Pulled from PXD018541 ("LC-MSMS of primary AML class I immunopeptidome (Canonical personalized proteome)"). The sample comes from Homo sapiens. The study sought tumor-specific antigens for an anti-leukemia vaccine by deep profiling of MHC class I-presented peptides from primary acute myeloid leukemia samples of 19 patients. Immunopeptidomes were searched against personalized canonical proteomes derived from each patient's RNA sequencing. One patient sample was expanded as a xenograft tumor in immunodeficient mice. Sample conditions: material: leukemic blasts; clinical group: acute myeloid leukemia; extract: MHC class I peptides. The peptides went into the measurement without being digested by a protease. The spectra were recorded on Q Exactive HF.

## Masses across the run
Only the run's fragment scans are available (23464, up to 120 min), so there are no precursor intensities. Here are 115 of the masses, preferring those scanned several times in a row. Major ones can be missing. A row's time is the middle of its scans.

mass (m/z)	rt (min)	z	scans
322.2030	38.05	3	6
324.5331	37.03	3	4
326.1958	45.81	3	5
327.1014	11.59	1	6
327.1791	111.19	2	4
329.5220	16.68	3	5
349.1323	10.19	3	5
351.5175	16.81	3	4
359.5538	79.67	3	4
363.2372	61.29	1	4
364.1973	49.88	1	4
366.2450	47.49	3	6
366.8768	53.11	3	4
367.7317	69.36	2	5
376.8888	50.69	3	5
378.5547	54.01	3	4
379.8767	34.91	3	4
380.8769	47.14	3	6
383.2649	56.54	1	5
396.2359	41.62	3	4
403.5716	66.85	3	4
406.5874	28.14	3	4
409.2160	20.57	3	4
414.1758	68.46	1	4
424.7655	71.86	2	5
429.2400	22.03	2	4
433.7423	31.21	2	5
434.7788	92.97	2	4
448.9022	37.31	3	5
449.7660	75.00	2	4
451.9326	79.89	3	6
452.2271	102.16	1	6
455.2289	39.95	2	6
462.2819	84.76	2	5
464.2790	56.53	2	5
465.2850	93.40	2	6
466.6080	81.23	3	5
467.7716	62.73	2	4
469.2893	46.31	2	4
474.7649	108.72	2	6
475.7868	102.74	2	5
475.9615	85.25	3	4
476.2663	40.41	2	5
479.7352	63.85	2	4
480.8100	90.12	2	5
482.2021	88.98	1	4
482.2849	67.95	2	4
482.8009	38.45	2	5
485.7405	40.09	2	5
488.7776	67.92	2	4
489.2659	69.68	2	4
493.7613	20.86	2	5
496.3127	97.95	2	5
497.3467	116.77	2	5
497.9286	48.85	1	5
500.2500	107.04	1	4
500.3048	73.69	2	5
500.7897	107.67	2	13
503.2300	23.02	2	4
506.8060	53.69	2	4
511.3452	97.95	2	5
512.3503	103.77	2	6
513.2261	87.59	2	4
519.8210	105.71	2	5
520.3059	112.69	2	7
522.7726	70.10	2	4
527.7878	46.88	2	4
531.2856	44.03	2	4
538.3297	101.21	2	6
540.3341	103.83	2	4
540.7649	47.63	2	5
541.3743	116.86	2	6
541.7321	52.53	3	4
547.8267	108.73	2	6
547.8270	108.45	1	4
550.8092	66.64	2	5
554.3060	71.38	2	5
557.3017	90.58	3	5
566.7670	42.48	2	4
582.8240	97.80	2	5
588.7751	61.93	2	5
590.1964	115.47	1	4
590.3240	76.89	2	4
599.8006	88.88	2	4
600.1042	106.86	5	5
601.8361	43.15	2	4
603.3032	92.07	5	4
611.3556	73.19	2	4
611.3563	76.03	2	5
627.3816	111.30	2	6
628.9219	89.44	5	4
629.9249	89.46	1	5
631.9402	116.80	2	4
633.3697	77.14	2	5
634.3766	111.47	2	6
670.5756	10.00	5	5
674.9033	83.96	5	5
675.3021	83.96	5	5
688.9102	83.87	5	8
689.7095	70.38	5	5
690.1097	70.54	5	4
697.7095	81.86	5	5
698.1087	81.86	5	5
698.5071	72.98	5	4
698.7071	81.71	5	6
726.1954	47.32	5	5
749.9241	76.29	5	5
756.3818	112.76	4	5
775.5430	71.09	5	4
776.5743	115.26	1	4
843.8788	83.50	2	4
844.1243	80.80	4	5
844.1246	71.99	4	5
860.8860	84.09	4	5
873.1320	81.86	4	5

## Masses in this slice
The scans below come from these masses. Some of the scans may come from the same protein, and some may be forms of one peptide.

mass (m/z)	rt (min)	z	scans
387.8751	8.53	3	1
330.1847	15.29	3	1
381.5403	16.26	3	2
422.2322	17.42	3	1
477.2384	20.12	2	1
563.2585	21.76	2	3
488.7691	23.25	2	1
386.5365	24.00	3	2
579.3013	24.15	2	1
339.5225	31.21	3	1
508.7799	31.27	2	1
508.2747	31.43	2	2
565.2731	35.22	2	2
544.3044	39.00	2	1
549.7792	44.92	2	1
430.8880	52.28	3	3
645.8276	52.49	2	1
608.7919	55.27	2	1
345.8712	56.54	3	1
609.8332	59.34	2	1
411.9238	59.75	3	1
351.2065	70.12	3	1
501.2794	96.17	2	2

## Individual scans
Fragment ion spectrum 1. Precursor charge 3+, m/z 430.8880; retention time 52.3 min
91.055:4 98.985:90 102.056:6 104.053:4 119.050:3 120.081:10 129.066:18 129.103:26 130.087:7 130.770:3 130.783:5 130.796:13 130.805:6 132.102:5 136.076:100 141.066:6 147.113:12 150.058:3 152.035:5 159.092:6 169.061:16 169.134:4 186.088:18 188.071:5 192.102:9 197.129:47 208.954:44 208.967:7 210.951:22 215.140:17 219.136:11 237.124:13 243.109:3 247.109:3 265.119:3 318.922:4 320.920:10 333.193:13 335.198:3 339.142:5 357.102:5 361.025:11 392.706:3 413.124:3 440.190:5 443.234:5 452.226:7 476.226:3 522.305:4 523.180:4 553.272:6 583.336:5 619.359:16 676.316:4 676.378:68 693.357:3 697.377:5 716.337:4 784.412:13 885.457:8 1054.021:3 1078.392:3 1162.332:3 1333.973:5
Fragment annotation:
147.11: y1
333.19: y2
583.34: y4
697.38: y5
784.41: y6
392.71: y6^2+
885.46: y7
443.23: y7^2+
129.10: y1-H2O
130.09: y1-NH3
102.06: a1
215.14: a2
339.14: int SNH
440.19: int TSNH
452.23: int SNHI
136.08: imm. Y
159.09: imm. W
Best candidate: EIYTSNHIWK 99%

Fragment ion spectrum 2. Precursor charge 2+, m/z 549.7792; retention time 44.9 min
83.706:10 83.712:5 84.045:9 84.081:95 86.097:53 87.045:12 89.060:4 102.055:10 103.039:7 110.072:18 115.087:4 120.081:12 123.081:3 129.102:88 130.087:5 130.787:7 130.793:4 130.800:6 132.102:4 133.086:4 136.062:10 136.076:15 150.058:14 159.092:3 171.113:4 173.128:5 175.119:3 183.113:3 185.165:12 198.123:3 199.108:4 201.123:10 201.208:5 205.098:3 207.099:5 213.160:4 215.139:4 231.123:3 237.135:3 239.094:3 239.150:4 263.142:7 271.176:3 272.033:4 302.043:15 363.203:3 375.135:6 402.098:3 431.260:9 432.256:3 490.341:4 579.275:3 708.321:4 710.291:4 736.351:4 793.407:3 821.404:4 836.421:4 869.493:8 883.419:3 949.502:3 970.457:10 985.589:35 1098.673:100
Fragment annotation:
150.06: y1
263.14: y2
736.35: y6
883.42: y7
970.46: y8
363.20: b3
836.42: b7
949.50: b8
198.12: b2-H2O
199.11: b2-NH3
84.05: imm. E-H2O
84.08: imm. K-NH3
86.10: imm. L/I
102.06: imm. E
120.08: imm. F
Best candidate: KSFSKEELM 99%

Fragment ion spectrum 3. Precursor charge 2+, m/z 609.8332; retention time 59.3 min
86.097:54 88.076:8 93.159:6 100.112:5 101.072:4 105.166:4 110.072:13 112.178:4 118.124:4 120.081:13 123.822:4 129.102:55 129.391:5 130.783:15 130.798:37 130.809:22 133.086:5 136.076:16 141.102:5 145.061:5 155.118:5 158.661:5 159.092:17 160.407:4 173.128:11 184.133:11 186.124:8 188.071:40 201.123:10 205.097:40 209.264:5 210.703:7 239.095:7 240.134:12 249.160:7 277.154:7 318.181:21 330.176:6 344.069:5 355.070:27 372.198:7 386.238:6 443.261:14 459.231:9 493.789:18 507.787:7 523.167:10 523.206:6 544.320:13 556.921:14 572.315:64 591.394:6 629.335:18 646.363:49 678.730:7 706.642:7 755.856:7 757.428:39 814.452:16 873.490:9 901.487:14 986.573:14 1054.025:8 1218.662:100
Fragment annotation:
205.10: y1
318.18: y2
372.20: b3
459.23: b4
572.32: b5
629.34: b6
757.43: b7
814.45: b8
901.49: b9
507.79: b10^2+
544.32: a5
873.49: a9
1218.66: prec
330.18: int GKGS
386.24: int SIGK
86.10: imm. L/I
101.07: imm. Q
159.09: imm. W
Best candidate: RSQSIGKGSLW 99%

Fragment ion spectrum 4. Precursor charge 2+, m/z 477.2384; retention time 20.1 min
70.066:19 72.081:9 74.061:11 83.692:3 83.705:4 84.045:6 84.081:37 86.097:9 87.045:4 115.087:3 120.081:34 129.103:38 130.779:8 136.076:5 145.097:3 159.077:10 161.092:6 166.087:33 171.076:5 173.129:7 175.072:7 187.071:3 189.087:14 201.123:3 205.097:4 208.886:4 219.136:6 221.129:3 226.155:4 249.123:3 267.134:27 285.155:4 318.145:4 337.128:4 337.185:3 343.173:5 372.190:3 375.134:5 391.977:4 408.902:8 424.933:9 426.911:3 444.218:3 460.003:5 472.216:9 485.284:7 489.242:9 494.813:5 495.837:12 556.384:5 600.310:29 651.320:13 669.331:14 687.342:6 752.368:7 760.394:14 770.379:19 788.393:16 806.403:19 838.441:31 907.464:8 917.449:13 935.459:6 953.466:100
Fragment annotation:
166.09: y1
267.13: y2
838.44: y7
187.07: b2
343.17: b3
472.22: b4
600.31: b5
687.34: b6
788.39: b7
249.12: y2-H2O
669.33: b6-H2O
770.38: b7-H2O
159.08: a2
444.22: a4
760.39: a7
953.47: prec
485.28: int AREK
74.06: imm. T
84.05: imm. E-H2O
84.08: imm. K-NH3
120.08: imm. F
Best candidate: DAREKSTF 99%

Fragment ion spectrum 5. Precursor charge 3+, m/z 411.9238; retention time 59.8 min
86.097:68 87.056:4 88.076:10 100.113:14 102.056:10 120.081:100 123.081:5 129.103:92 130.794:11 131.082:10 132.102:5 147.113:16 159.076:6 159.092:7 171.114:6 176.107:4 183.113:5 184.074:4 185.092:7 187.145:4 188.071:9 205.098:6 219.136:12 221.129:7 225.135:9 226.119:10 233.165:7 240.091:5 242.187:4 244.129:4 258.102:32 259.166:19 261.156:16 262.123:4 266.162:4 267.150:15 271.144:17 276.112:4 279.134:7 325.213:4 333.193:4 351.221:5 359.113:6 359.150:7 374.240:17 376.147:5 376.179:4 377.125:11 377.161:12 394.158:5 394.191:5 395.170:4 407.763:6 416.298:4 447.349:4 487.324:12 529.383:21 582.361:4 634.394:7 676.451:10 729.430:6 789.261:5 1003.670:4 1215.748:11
Fragment annotation:
147.11: y1
261.16: y2
131.08: y2^2+
374.24: y3
487.32: y4
634.39: y5
1003.67: y8
129.10: y1-H2O
244.13: y2-NH3
582.36: b5-H2O
729.43: b6-H2O
102.06: a1
86.10: imm. L/I
87.06: imm. N
120.08: imm. F
Best candidate: ETLKKFLLNK 99%

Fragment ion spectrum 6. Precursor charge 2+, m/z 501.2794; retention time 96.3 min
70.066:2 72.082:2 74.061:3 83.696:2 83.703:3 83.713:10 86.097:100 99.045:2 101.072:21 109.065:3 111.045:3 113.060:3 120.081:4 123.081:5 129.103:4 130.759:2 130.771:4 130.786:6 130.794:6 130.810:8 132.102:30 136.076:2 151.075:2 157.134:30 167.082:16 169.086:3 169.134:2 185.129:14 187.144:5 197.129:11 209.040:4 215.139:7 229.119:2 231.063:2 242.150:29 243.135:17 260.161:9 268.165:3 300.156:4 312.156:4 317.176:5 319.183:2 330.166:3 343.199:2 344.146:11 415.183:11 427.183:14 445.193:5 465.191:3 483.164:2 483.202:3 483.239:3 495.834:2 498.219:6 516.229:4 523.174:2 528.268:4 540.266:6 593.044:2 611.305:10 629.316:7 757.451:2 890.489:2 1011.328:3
Fragment annotation:
132.10: y1
260.16: y2
185.13: b2
300.16: b3
415.18: b4
528.27: b5
629.32: b6
242.15: y2-H2O
243.14: y2-NH3
611.31: b6-H2O
157.13: a2
187.14: int IT-CO
197.13: int IT-H2O
215.14: int IT
229.12: int LD
231.06: int DD
312.16: int DIT-H2O
330.17: int DIT
343.20: int TIQ
344.15: int LDD
445.19: int DDIT
74.06: imm. T
86.10: imm. L/I
101.07: imm. Q
Best candidate: ALDDITIQL 99%

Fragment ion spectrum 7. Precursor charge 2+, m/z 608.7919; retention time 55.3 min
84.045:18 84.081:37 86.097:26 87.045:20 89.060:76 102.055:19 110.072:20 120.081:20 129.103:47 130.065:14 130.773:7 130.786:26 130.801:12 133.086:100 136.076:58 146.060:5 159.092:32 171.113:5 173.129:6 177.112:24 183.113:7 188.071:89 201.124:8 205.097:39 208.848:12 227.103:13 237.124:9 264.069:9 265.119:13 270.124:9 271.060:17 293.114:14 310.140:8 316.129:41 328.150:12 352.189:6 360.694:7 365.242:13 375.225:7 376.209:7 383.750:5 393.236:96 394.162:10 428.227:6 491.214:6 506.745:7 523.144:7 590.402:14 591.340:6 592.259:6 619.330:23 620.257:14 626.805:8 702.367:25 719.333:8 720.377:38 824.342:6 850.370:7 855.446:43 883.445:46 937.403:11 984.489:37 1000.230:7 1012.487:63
Fragment annotation:
205.10: y1
824.34: y6
393.24: b3
619.33: b5
720.38: b6
360.69: b6^2+
883.45: b7
1012.49: b8
506.75: b8^2+
316.13: y2-H2O
375.23: b3-H2O
376.21: b3-NH3
702.37: b6-H2O
365.24: a3
591.34: a5
855.45: a7
984.49: a8
310.14: int PET-H2O
328.15: int PET
394.16: int ETY
491.21: int PETY
620.26: int PETYE
84.05: imm. E-H2O
102.06: imm. E
110.07: imm. H
136.08: imm. Y
159.09: imm. W
Best candidate: RVHPETYEW 99%

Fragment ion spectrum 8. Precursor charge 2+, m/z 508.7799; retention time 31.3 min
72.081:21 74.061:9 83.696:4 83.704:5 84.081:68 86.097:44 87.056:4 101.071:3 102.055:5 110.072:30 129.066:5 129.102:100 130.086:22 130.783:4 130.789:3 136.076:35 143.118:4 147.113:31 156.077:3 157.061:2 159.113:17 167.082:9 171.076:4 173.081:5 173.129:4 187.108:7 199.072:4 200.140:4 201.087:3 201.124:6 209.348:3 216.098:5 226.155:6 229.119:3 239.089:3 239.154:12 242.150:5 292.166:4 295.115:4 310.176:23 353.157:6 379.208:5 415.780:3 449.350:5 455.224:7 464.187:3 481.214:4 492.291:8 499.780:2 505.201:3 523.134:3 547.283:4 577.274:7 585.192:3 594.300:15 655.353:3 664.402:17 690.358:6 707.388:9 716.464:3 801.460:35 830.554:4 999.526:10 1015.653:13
Fragment annotation:
147.11: y1
310.18: y2
664.40: y6
801.46: y7
216.10: b2
353.16: b3
481.21: b5
594.30: b6
707.39: b7
129.10: y1-H2O
130.09: y1-NH3
292.17: y2-H2O
199.07: b2-NH3
464.19: b5-NH3
577.27: b6-NH3
690.36: b7-NH3
74.06: a1
499.78: prec-H2O^2+
101.07: int GA-CO
129.07: int GA
242.15: int GAL
379.21: int HGAL
84.08: imm. K-NH3
86.10: imm. L/I
87.06: imm. N
110.07: imm. H
136.08: imm. Y
Best candidate: TNHGALIYK 99%

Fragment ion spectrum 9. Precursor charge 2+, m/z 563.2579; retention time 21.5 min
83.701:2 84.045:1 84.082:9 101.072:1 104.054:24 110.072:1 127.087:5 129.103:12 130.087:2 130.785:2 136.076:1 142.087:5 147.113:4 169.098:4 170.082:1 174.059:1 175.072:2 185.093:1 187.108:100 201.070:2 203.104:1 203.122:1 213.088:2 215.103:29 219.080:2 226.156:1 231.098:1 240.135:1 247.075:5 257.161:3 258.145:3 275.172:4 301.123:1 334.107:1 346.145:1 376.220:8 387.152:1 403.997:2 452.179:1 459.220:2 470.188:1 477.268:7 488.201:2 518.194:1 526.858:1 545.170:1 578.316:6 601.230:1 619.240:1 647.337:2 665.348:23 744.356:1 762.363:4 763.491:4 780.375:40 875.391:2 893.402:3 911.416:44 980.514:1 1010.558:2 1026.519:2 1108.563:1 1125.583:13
Fragment annotation:
147.11: y1
275.17: y2
376.22: y3
477.27: y4
578.32: y5
665.35: y6
780.38: y7
911.42: y8
215.10: b2
346.15: b3
129.10: y1-H2O
130.09: y1-NH3
257.16: y2-H2O
258.15: y2-NH3
647.34: y6-H2O
762.36: y7-H2O
893.40: y8-H2O
187.11: a2
185.09: int TT-H2O
203.10: int TT
219.08: int MD-CO
247.08: int MD
334.11: int MDS
84.05: imm. Q-NH3
84.08: imm. K-NH3
101.07: imm. Q
104.05: imm. M
Best candidate: DVMDSTTTQK 99%

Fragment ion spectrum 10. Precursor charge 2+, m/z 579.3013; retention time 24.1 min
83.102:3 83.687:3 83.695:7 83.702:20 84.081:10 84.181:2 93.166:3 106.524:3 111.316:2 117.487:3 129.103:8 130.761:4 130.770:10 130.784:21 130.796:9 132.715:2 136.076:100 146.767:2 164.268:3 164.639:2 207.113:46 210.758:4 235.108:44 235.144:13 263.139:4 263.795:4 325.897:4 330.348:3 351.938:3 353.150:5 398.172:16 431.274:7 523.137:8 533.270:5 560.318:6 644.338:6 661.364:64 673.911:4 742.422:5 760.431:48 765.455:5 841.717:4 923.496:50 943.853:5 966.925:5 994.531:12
Fragment annotation:
431.27: y3
560.32: y4
661.36: y5
760.43: y6
923.50: y7
994.53: y8
235.11: b2
398.17: b3
129.10: y1-H2O
644.34: y5-NH3
742.42: y6-H2O
207.11: a2
235.14: int YV-CO
263.14: int YV
84.08: imm. K-NH3
136.08: imm. Y
Best candidate: YAYVTERQK 99%

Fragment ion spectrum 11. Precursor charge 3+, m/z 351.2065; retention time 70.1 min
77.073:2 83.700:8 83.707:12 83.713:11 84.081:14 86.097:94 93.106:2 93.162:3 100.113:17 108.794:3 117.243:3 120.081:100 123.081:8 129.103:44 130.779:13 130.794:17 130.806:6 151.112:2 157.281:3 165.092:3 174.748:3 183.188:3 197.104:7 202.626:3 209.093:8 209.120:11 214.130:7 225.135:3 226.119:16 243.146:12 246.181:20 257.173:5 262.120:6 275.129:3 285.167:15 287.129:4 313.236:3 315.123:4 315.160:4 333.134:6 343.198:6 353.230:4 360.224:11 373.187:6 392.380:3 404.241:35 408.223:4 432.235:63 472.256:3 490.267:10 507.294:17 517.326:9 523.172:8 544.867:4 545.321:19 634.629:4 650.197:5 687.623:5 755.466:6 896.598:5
Fragment annotation:
246.18: y2
360.22: y3
507.29: y4
214.13: b2
285.17: b3
432.24: b4
545.32: b5
343.20: y3-NH3
490.27: y4-NH3
197.10: b2-NH3
257.17: a3
404.24: a4
517.33: a5
243.15: int NK
262.12: int FN
84.08: imm. K-NH3
86.10: imm. L/I
120.08: imm. F
Best candidate: GRAFLFNKV 99%

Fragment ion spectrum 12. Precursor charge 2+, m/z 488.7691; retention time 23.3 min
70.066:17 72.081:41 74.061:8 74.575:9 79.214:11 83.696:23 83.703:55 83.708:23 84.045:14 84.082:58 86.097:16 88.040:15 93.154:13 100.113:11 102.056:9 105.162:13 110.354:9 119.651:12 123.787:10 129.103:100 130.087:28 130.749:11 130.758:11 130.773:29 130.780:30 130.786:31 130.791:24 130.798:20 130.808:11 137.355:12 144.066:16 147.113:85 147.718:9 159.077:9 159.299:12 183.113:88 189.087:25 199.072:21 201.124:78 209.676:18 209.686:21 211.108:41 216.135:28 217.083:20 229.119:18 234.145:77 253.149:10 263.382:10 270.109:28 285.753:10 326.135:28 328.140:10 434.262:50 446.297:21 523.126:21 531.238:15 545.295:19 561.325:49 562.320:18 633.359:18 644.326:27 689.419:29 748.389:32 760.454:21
Fragment annotation:
147.11: y1
234.15: y2
446.30: y4
561.33: y5
689.42: y6
760.45: y7
217.08: b2
531.24: b5
644.33: b6
129.10: y1-H2O
130.09: y1-NH3
216.14: y2-H2O
199.07: b2-H2O
270.11: b3-H2O
88.04: a1
189.09: a2
72.08: imm. V
74.06: imm. T
84.08: imm. K-NH3
86.10: imm. L/I
Best candidate: DTAKDLVSK 99%
Probably co-isolated: EVDAQSSLK, charge 2, m/z 488.75; its peaks: b2 229.12, y4 434.26, y5 562.32, y6 633.36, y7 748.39

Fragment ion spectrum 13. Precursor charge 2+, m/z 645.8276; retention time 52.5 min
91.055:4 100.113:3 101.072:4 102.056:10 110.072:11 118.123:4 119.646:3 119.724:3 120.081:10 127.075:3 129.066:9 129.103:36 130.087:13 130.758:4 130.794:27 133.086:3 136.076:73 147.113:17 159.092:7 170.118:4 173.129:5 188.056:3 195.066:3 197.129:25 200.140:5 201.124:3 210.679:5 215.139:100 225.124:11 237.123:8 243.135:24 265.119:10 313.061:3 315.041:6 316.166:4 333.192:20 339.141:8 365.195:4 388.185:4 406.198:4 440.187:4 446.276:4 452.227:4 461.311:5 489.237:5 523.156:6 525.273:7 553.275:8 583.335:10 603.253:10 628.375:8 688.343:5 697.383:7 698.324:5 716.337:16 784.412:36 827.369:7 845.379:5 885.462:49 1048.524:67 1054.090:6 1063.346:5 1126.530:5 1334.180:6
Same neutral mass as scan 1, in a different charge state and at about the same time. Recurring here: scan 1's y1, y2, y4, y5, y6 and y7.
Fragment annotation:
147.11: y1
333.19: y2
446.28: y3
583.34: y4
697.38: y5
784.41: y6
885.46: y7
1048.52: y8
243.14: b2
406.20: b3
845.38: b7
129.10: y1-H2O
130.09: y1-NH3
316.17: y2-NH3
225.12: b2-H2O
388.19: b3-H2O
489.24: b4-H2O
827.37: b7-H2O
1126.53: b9-H2O
102.06: a1
215.14: a2
237.12: int YT-CO
265.12: int YT
339.14: int SNH
365.20: int NHI
440.19: int TSNH
452.23: int SNHI
110.07: imm. H
136.08: imm. Y
159.09: imm. W
Best candidate: EIYTSNHIWK 99%

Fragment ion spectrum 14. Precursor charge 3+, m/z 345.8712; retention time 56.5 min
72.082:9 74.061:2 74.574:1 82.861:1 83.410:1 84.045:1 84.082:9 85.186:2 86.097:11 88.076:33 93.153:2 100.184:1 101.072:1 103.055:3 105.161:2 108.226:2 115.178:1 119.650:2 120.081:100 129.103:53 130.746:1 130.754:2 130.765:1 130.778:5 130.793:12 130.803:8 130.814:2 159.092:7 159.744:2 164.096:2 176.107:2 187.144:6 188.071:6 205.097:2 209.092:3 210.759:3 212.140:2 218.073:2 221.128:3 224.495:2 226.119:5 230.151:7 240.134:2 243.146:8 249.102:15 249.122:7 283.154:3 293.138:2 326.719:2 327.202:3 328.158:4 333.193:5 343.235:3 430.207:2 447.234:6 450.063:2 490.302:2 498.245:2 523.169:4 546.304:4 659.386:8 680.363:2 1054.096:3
Fragment annotation:
205.10: y1
333.19: y2
447.23: y3
546.30: y4
659.39: y5
249.12: b2
490.30: b4
430.21: y3-NH3
221.13: a2
212.14: int TK-H2O
230.15: int TK
243.15: int NK
327.20: int IVN
343.24: int TKI
72.08: imm. V
74.06: imm. T
84.08: imm. K-NH3
86.10: imm. L/I
120.08: imm. F
159.09: imm. W
Best candidate: FTKIVNKW 99%

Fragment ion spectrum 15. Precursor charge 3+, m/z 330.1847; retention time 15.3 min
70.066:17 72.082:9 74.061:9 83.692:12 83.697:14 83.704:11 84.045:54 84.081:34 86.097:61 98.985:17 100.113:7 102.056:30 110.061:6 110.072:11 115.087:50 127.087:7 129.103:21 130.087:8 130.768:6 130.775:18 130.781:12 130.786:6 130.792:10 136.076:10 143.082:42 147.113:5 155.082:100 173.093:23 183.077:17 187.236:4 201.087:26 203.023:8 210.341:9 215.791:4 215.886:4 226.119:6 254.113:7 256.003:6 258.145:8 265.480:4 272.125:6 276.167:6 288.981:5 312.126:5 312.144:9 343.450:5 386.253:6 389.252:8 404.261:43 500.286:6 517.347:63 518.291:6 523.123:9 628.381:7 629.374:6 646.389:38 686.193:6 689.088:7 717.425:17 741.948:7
Fragment annotation:
147.11: y1
74.06: y1^2+
404.26: y3
517.35: y4
646.39: y5
717.43: y6
201.09: b2
272.13: b3
129.10: y1-H2O
130.09: y1-NH3
386.25: y3-H2O
628.38: y5-H2O
183.08: b2-H2O
254.11: b3-H2O
102.06: a1
173.09: a2
500.29: int EITR
84.05: imm. E-H2O
84.08: imm. K-NH3
86.10: imm. L/I
Best candidate: EAAAEITRK 99%

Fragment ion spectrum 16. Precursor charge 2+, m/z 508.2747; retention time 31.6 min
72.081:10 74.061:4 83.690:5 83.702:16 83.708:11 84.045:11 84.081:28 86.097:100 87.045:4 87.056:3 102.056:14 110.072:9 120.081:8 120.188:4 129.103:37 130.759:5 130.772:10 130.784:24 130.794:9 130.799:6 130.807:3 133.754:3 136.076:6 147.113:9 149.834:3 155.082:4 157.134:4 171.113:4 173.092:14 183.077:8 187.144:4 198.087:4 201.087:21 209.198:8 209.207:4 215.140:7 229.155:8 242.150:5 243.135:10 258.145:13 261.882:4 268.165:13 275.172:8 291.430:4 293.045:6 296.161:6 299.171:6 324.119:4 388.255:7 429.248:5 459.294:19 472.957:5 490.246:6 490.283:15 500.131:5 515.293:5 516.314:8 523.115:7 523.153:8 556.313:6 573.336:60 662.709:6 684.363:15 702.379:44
Fragment annotation:
147.11: y1
275.17: y2
388.26: y3
459.29: y4
516.31: y5
573.34: y6
702.38: y7
201.09: b2
129.10: y1-H2O
258.15: y2-NH3
556.31: y6-NH3
684.36: y7-H2O
183.08: b2-H2O
296.16: b3-H2O
102.06: a1
173.09: a2
215.14: int IE-CO
242.15: int LQ
243.14: int IE
299.17: int GGAL
84.05: imm. E-H2O
84.08: imm. K-NH3
86.10: imm. L/I
Best candidate: EAIEGGALQK 99%

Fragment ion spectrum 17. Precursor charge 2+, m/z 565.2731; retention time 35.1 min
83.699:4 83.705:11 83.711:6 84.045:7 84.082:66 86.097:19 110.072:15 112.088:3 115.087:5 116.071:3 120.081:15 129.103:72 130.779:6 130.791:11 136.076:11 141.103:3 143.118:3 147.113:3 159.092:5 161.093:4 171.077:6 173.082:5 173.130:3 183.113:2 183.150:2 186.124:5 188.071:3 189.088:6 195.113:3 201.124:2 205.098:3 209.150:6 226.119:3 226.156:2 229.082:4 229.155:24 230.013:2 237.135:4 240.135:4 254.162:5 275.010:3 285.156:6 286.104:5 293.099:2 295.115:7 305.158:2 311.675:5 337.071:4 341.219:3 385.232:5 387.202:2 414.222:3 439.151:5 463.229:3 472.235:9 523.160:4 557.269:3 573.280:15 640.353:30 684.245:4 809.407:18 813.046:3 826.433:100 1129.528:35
Fragment annotation:
205.10: y1
573.28: y4
826.43: y6
189.09: b2
557.27: b5
463.23: b8^2+
809.41: y6-NH3
171.08: b2-H2O
286.10: b3-H2O
161.09: a2
112.09: imm. R-NH3
159.09: imm. W
Best candidate: STDPRPRDW 90%

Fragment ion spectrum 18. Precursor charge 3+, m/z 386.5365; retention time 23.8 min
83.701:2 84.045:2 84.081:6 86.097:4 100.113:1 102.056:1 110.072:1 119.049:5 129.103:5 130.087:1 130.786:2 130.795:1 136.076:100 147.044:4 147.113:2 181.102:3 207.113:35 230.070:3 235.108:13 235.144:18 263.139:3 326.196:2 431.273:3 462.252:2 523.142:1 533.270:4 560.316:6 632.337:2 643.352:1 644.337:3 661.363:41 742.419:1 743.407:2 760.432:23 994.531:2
The same neutral mass as scan 10, at another charge and at about the same time. Recurring here: scan 10's b2, y3, y4, y5, y6 and y8.
Fragment annotation:
147.11: y1
431.27: y3
560.32: y4
661.36: y5
760.43: y6
462.25: y7^2+
994.53: y8
235.11: b2
129.10: y1-H2O
130.09: y1-NH3
643.35: y5-H2O
644.34: y5-NH3
742.42: y6-H2O
743.41: y6-NH3
207.11: a2
235.14: int YV-CO
263.14: int YV
84.05: imm. E-H2O
84.08: imm. K-NH3
102.06: imm. E
136.08: imm. Y
Best candidate: YAYVTERQK 99%

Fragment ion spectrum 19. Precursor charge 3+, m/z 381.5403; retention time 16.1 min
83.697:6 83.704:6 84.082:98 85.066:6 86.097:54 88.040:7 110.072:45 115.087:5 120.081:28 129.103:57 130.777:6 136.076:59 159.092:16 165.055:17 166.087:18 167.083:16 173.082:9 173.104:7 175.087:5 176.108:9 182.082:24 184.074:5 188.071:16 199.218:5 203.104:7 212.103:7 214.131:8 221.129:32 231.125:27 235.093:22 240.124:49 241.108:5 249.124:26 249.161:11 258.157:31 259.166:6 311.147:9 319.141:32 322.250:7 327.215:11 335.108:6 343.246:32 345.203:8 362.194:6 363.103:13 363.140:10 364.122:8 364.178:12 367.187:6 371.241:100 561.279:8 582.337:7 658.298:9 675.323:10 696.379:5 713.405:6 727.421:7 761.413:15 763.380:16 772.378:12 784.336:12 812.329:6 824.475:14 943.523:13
Fragment annotation:
182.08: y1
319.14: y2
561.28: y4
675.32: y5
772.38: y6
258.16: b2
371.24: b3
582.34: b5
696.38: b6
824.48: b7
658.30: y5-NH3
943.52: b8-H2O
343.25: a3
84.08: imm. K-NH3
86.10: imm. L/I
110.07: imm. H
136.08: imm. Y
Best candidate: RTLPNNKHY 99%

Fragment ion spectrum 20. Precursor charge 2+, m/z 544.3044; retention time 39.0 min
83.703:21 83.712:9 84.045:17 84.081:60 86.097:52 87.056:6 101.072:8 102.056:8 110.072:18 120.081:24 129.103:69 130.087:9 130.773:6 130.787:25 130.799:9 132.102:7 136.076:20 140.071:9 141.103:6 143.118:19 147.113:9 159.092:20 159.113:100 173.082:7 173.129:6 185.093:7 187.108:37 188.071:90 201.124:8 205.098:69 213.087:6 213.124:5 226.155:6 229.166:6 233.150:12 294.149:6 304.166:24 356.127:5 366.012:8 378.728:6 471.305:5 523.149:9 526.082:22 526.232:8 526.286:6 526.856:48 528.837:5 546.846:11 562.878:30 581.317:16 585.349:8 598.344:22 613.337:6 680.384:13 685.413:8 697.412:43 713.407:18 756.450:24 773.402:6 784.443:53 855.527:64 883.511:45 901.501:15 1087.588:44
Fragment annotation:
205.10: y1
304.17: y2
773.40: y6
901.50: y7
187.11: b2
471.31: b4
585.35: b5
713.41: b6
784.44: b7
883.51: b8
159.11: a2
685.41: a6
756.45: a7
84.05: imm. Q-NH3
84.08: imm. K-NH3
87.06: imm. N
101.07: imm. Q
159.09: imm. W
Best candidate: SVKRNQAVW 99%

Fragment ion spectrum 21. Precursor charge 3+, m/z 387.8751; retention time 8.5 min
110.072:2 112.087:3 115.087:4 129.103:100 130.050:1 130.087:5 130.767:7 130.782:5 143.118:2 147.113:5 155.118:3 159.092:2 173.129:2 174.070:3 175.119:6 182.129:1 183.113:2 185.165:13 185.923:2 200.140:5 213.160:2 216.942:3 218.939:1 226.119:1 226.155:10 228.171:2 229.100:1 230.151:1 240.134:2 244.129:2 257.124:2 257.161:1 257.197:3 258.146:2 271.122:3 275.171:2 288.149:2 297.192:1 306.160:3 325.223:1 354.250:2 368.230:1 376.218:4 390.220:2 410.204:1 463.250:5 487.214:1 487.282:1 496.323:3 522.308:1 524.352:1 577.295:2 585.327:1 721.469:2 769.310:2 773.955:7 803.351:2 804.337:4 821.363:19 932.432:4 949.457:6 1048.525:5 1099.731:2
Fragment annotation:
147.11: y1
275.17: y2
376.22: y3
463.25: y4
577.30: y5
821.36: y7
949.46: y8
1048.53: y9
213.16: b2
585.33: b5
129.10: y1-H2O
130.09: y1-NH3
257.16: y2-H2O
258.15: y2-NH3
803.35: y7-H2O
804.34: y7-NH3
932.43: y8-NH3
185.17: a2
487.21: int KDEN
Best candidate: LVKDENSTQK 99%

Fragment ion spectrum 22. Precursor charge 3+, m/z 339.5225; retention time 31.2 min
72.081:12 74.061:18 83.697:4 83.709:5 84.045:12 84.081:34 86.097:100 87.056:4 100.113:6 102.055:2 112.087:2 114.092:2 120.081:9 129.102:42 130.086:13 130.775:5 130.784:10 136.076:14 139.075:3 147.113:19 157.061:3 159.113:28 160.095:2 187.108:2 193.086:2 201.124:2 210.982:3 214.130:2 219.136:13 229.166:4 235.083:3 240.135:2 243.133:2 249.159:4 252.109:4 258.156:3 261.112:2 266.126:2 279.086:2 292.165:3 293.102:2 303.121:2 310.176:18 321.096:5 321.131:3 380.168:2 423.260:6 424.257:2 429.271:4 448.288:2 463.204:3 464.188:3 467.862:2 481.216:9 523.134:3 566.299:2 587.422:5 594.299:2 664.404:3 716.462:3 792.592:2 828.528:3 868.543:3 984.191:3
Same neutral mass as scan 8, in a different charge state and at about the same time. The peaks in common include that scan's b5, b6, y1, y2 and y6.
Fragment annotation:
147.11: y1
74.06: y1^2+
310.18: y2
423.26: y3
664.40: y6
481.22: b5
594.30: b6
129.10: y1-H2O
130.09: y1-NH3
292.17: y2-H2O
463.20: b5-H2O
464.19: b5-NH3
252.11: int NH
266.13: int HGA
380.17: int NHGA
84.08: imm. K-NH3
86.10: imm. L/I
87.06: imm. N
136.08: imm. Y
Best candidate: TNHGALIYK 98%

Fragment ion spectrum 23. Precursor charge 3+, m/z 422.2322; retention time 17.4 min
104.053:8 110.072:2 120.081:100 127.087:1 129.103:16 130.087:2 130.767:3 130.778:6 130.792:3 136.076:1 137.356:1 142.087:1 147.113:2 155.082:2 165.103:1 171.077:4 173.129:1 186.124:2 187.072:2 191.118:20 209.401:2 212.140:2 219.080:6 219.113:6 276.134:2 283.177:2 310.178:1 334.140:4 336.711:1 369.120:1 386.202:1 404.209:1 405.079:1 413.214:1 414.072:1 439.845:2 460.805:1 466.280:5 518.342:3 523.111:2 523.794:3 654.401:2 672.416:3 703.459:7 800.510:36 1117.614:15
Fragment annotation:
147.11: y1
518.34: y4
703.46: y6
800.51: y7
466.28: y8^2+
523.79: y9^2+
1117.61: y10
219.11: b2
334.14: b3
129.10: y1-H2O
130.09: y1-NH3
191.12: a2
127.09: int PG-CO
155.08: int PG
186.12: int GK
187.07: int AD
283.18: int PGK
654.40: int PGKSRK
104.05: imm. M
120.08: imm. F
Best candidate: FADMPGKSRKK 99%

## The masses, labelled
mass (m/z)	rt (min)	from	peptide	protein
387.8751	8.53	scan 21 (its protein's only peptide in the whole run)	LVKDENSTQK	WDR3 (rests on one peptide)
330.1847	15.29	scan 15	EAAAEITRK	NOP56
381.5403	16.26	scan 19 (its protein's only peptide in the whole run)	RTLPNNKHY	TBC1D2B (rests on one peptide)
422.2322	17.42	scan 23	FADMPGKSRKK	WBP11
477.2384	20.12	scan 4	DAREKSTF	BCLAF1
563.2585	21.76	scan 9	DVMDSTTTQK	PRPF8
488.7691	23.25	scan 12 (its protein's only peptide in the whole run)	DTAKDLVSK	RPS6KA3 (rests on one peptide)
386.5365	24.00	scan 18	YAYVTERQK	DDX6
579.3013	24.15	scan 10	YAYVTERQK	DDX6
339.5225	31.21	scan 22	TNHGALIYK	TRIM22
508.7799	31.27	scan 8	TNHGALIYK	TRIM22
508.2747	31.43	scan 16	EAIEGGALQK	SIL1
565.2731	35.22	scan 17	STDPRPRDW	ARHGEF18
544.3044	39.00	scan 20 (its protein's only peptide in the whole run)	SVKRNQAVW	NFXL1 (rests on one peptide)
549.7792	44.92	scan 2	KSFSKEELM	NOP56
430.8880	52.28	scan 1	EIYTSNHIWK	ITPR2
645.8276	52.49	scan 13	EIYTSNHIWK	ITPR2
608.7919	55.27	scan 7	RVHPETYEW	SUPT6H
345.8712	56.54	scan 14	FTKIVNKW	PRPF8
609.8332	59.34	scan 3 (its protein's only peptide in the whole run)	RSQSIGKGSLW	FOXN3 (rests on one peptide)
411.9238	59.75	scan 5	ETLKKFLLNK	SUPT6H
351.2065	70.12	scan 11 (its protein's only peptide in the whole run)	GRAFLFNKV	YPEL5 (rests on one peptide)
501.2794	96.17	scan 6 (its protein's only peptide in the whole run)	ALDDITIQL	MAMDC2 (rests on one peptide)

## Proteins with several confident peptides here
- Scans 2 and 15: 2 peptides of Nucleolar protein 56 (NOP56, O00567). These scans cover residues 430-438 and 510-518 of its 594 residues.
- Scans 5 and 7: 2 peptides of Transcription elongation factor SPT6 (SUPT6H, Q7KZ85). These scans cover residues 834-843 and 1057-1065 of its 1726 residues.
- Scans 9 and 14: 2 peptides of Pre-mRNA-processing-splicing factor 8 (PRPF8, Q6P2Q9). These scans cover residues 1256-1263 and 1650-1659 of its 2335 residues.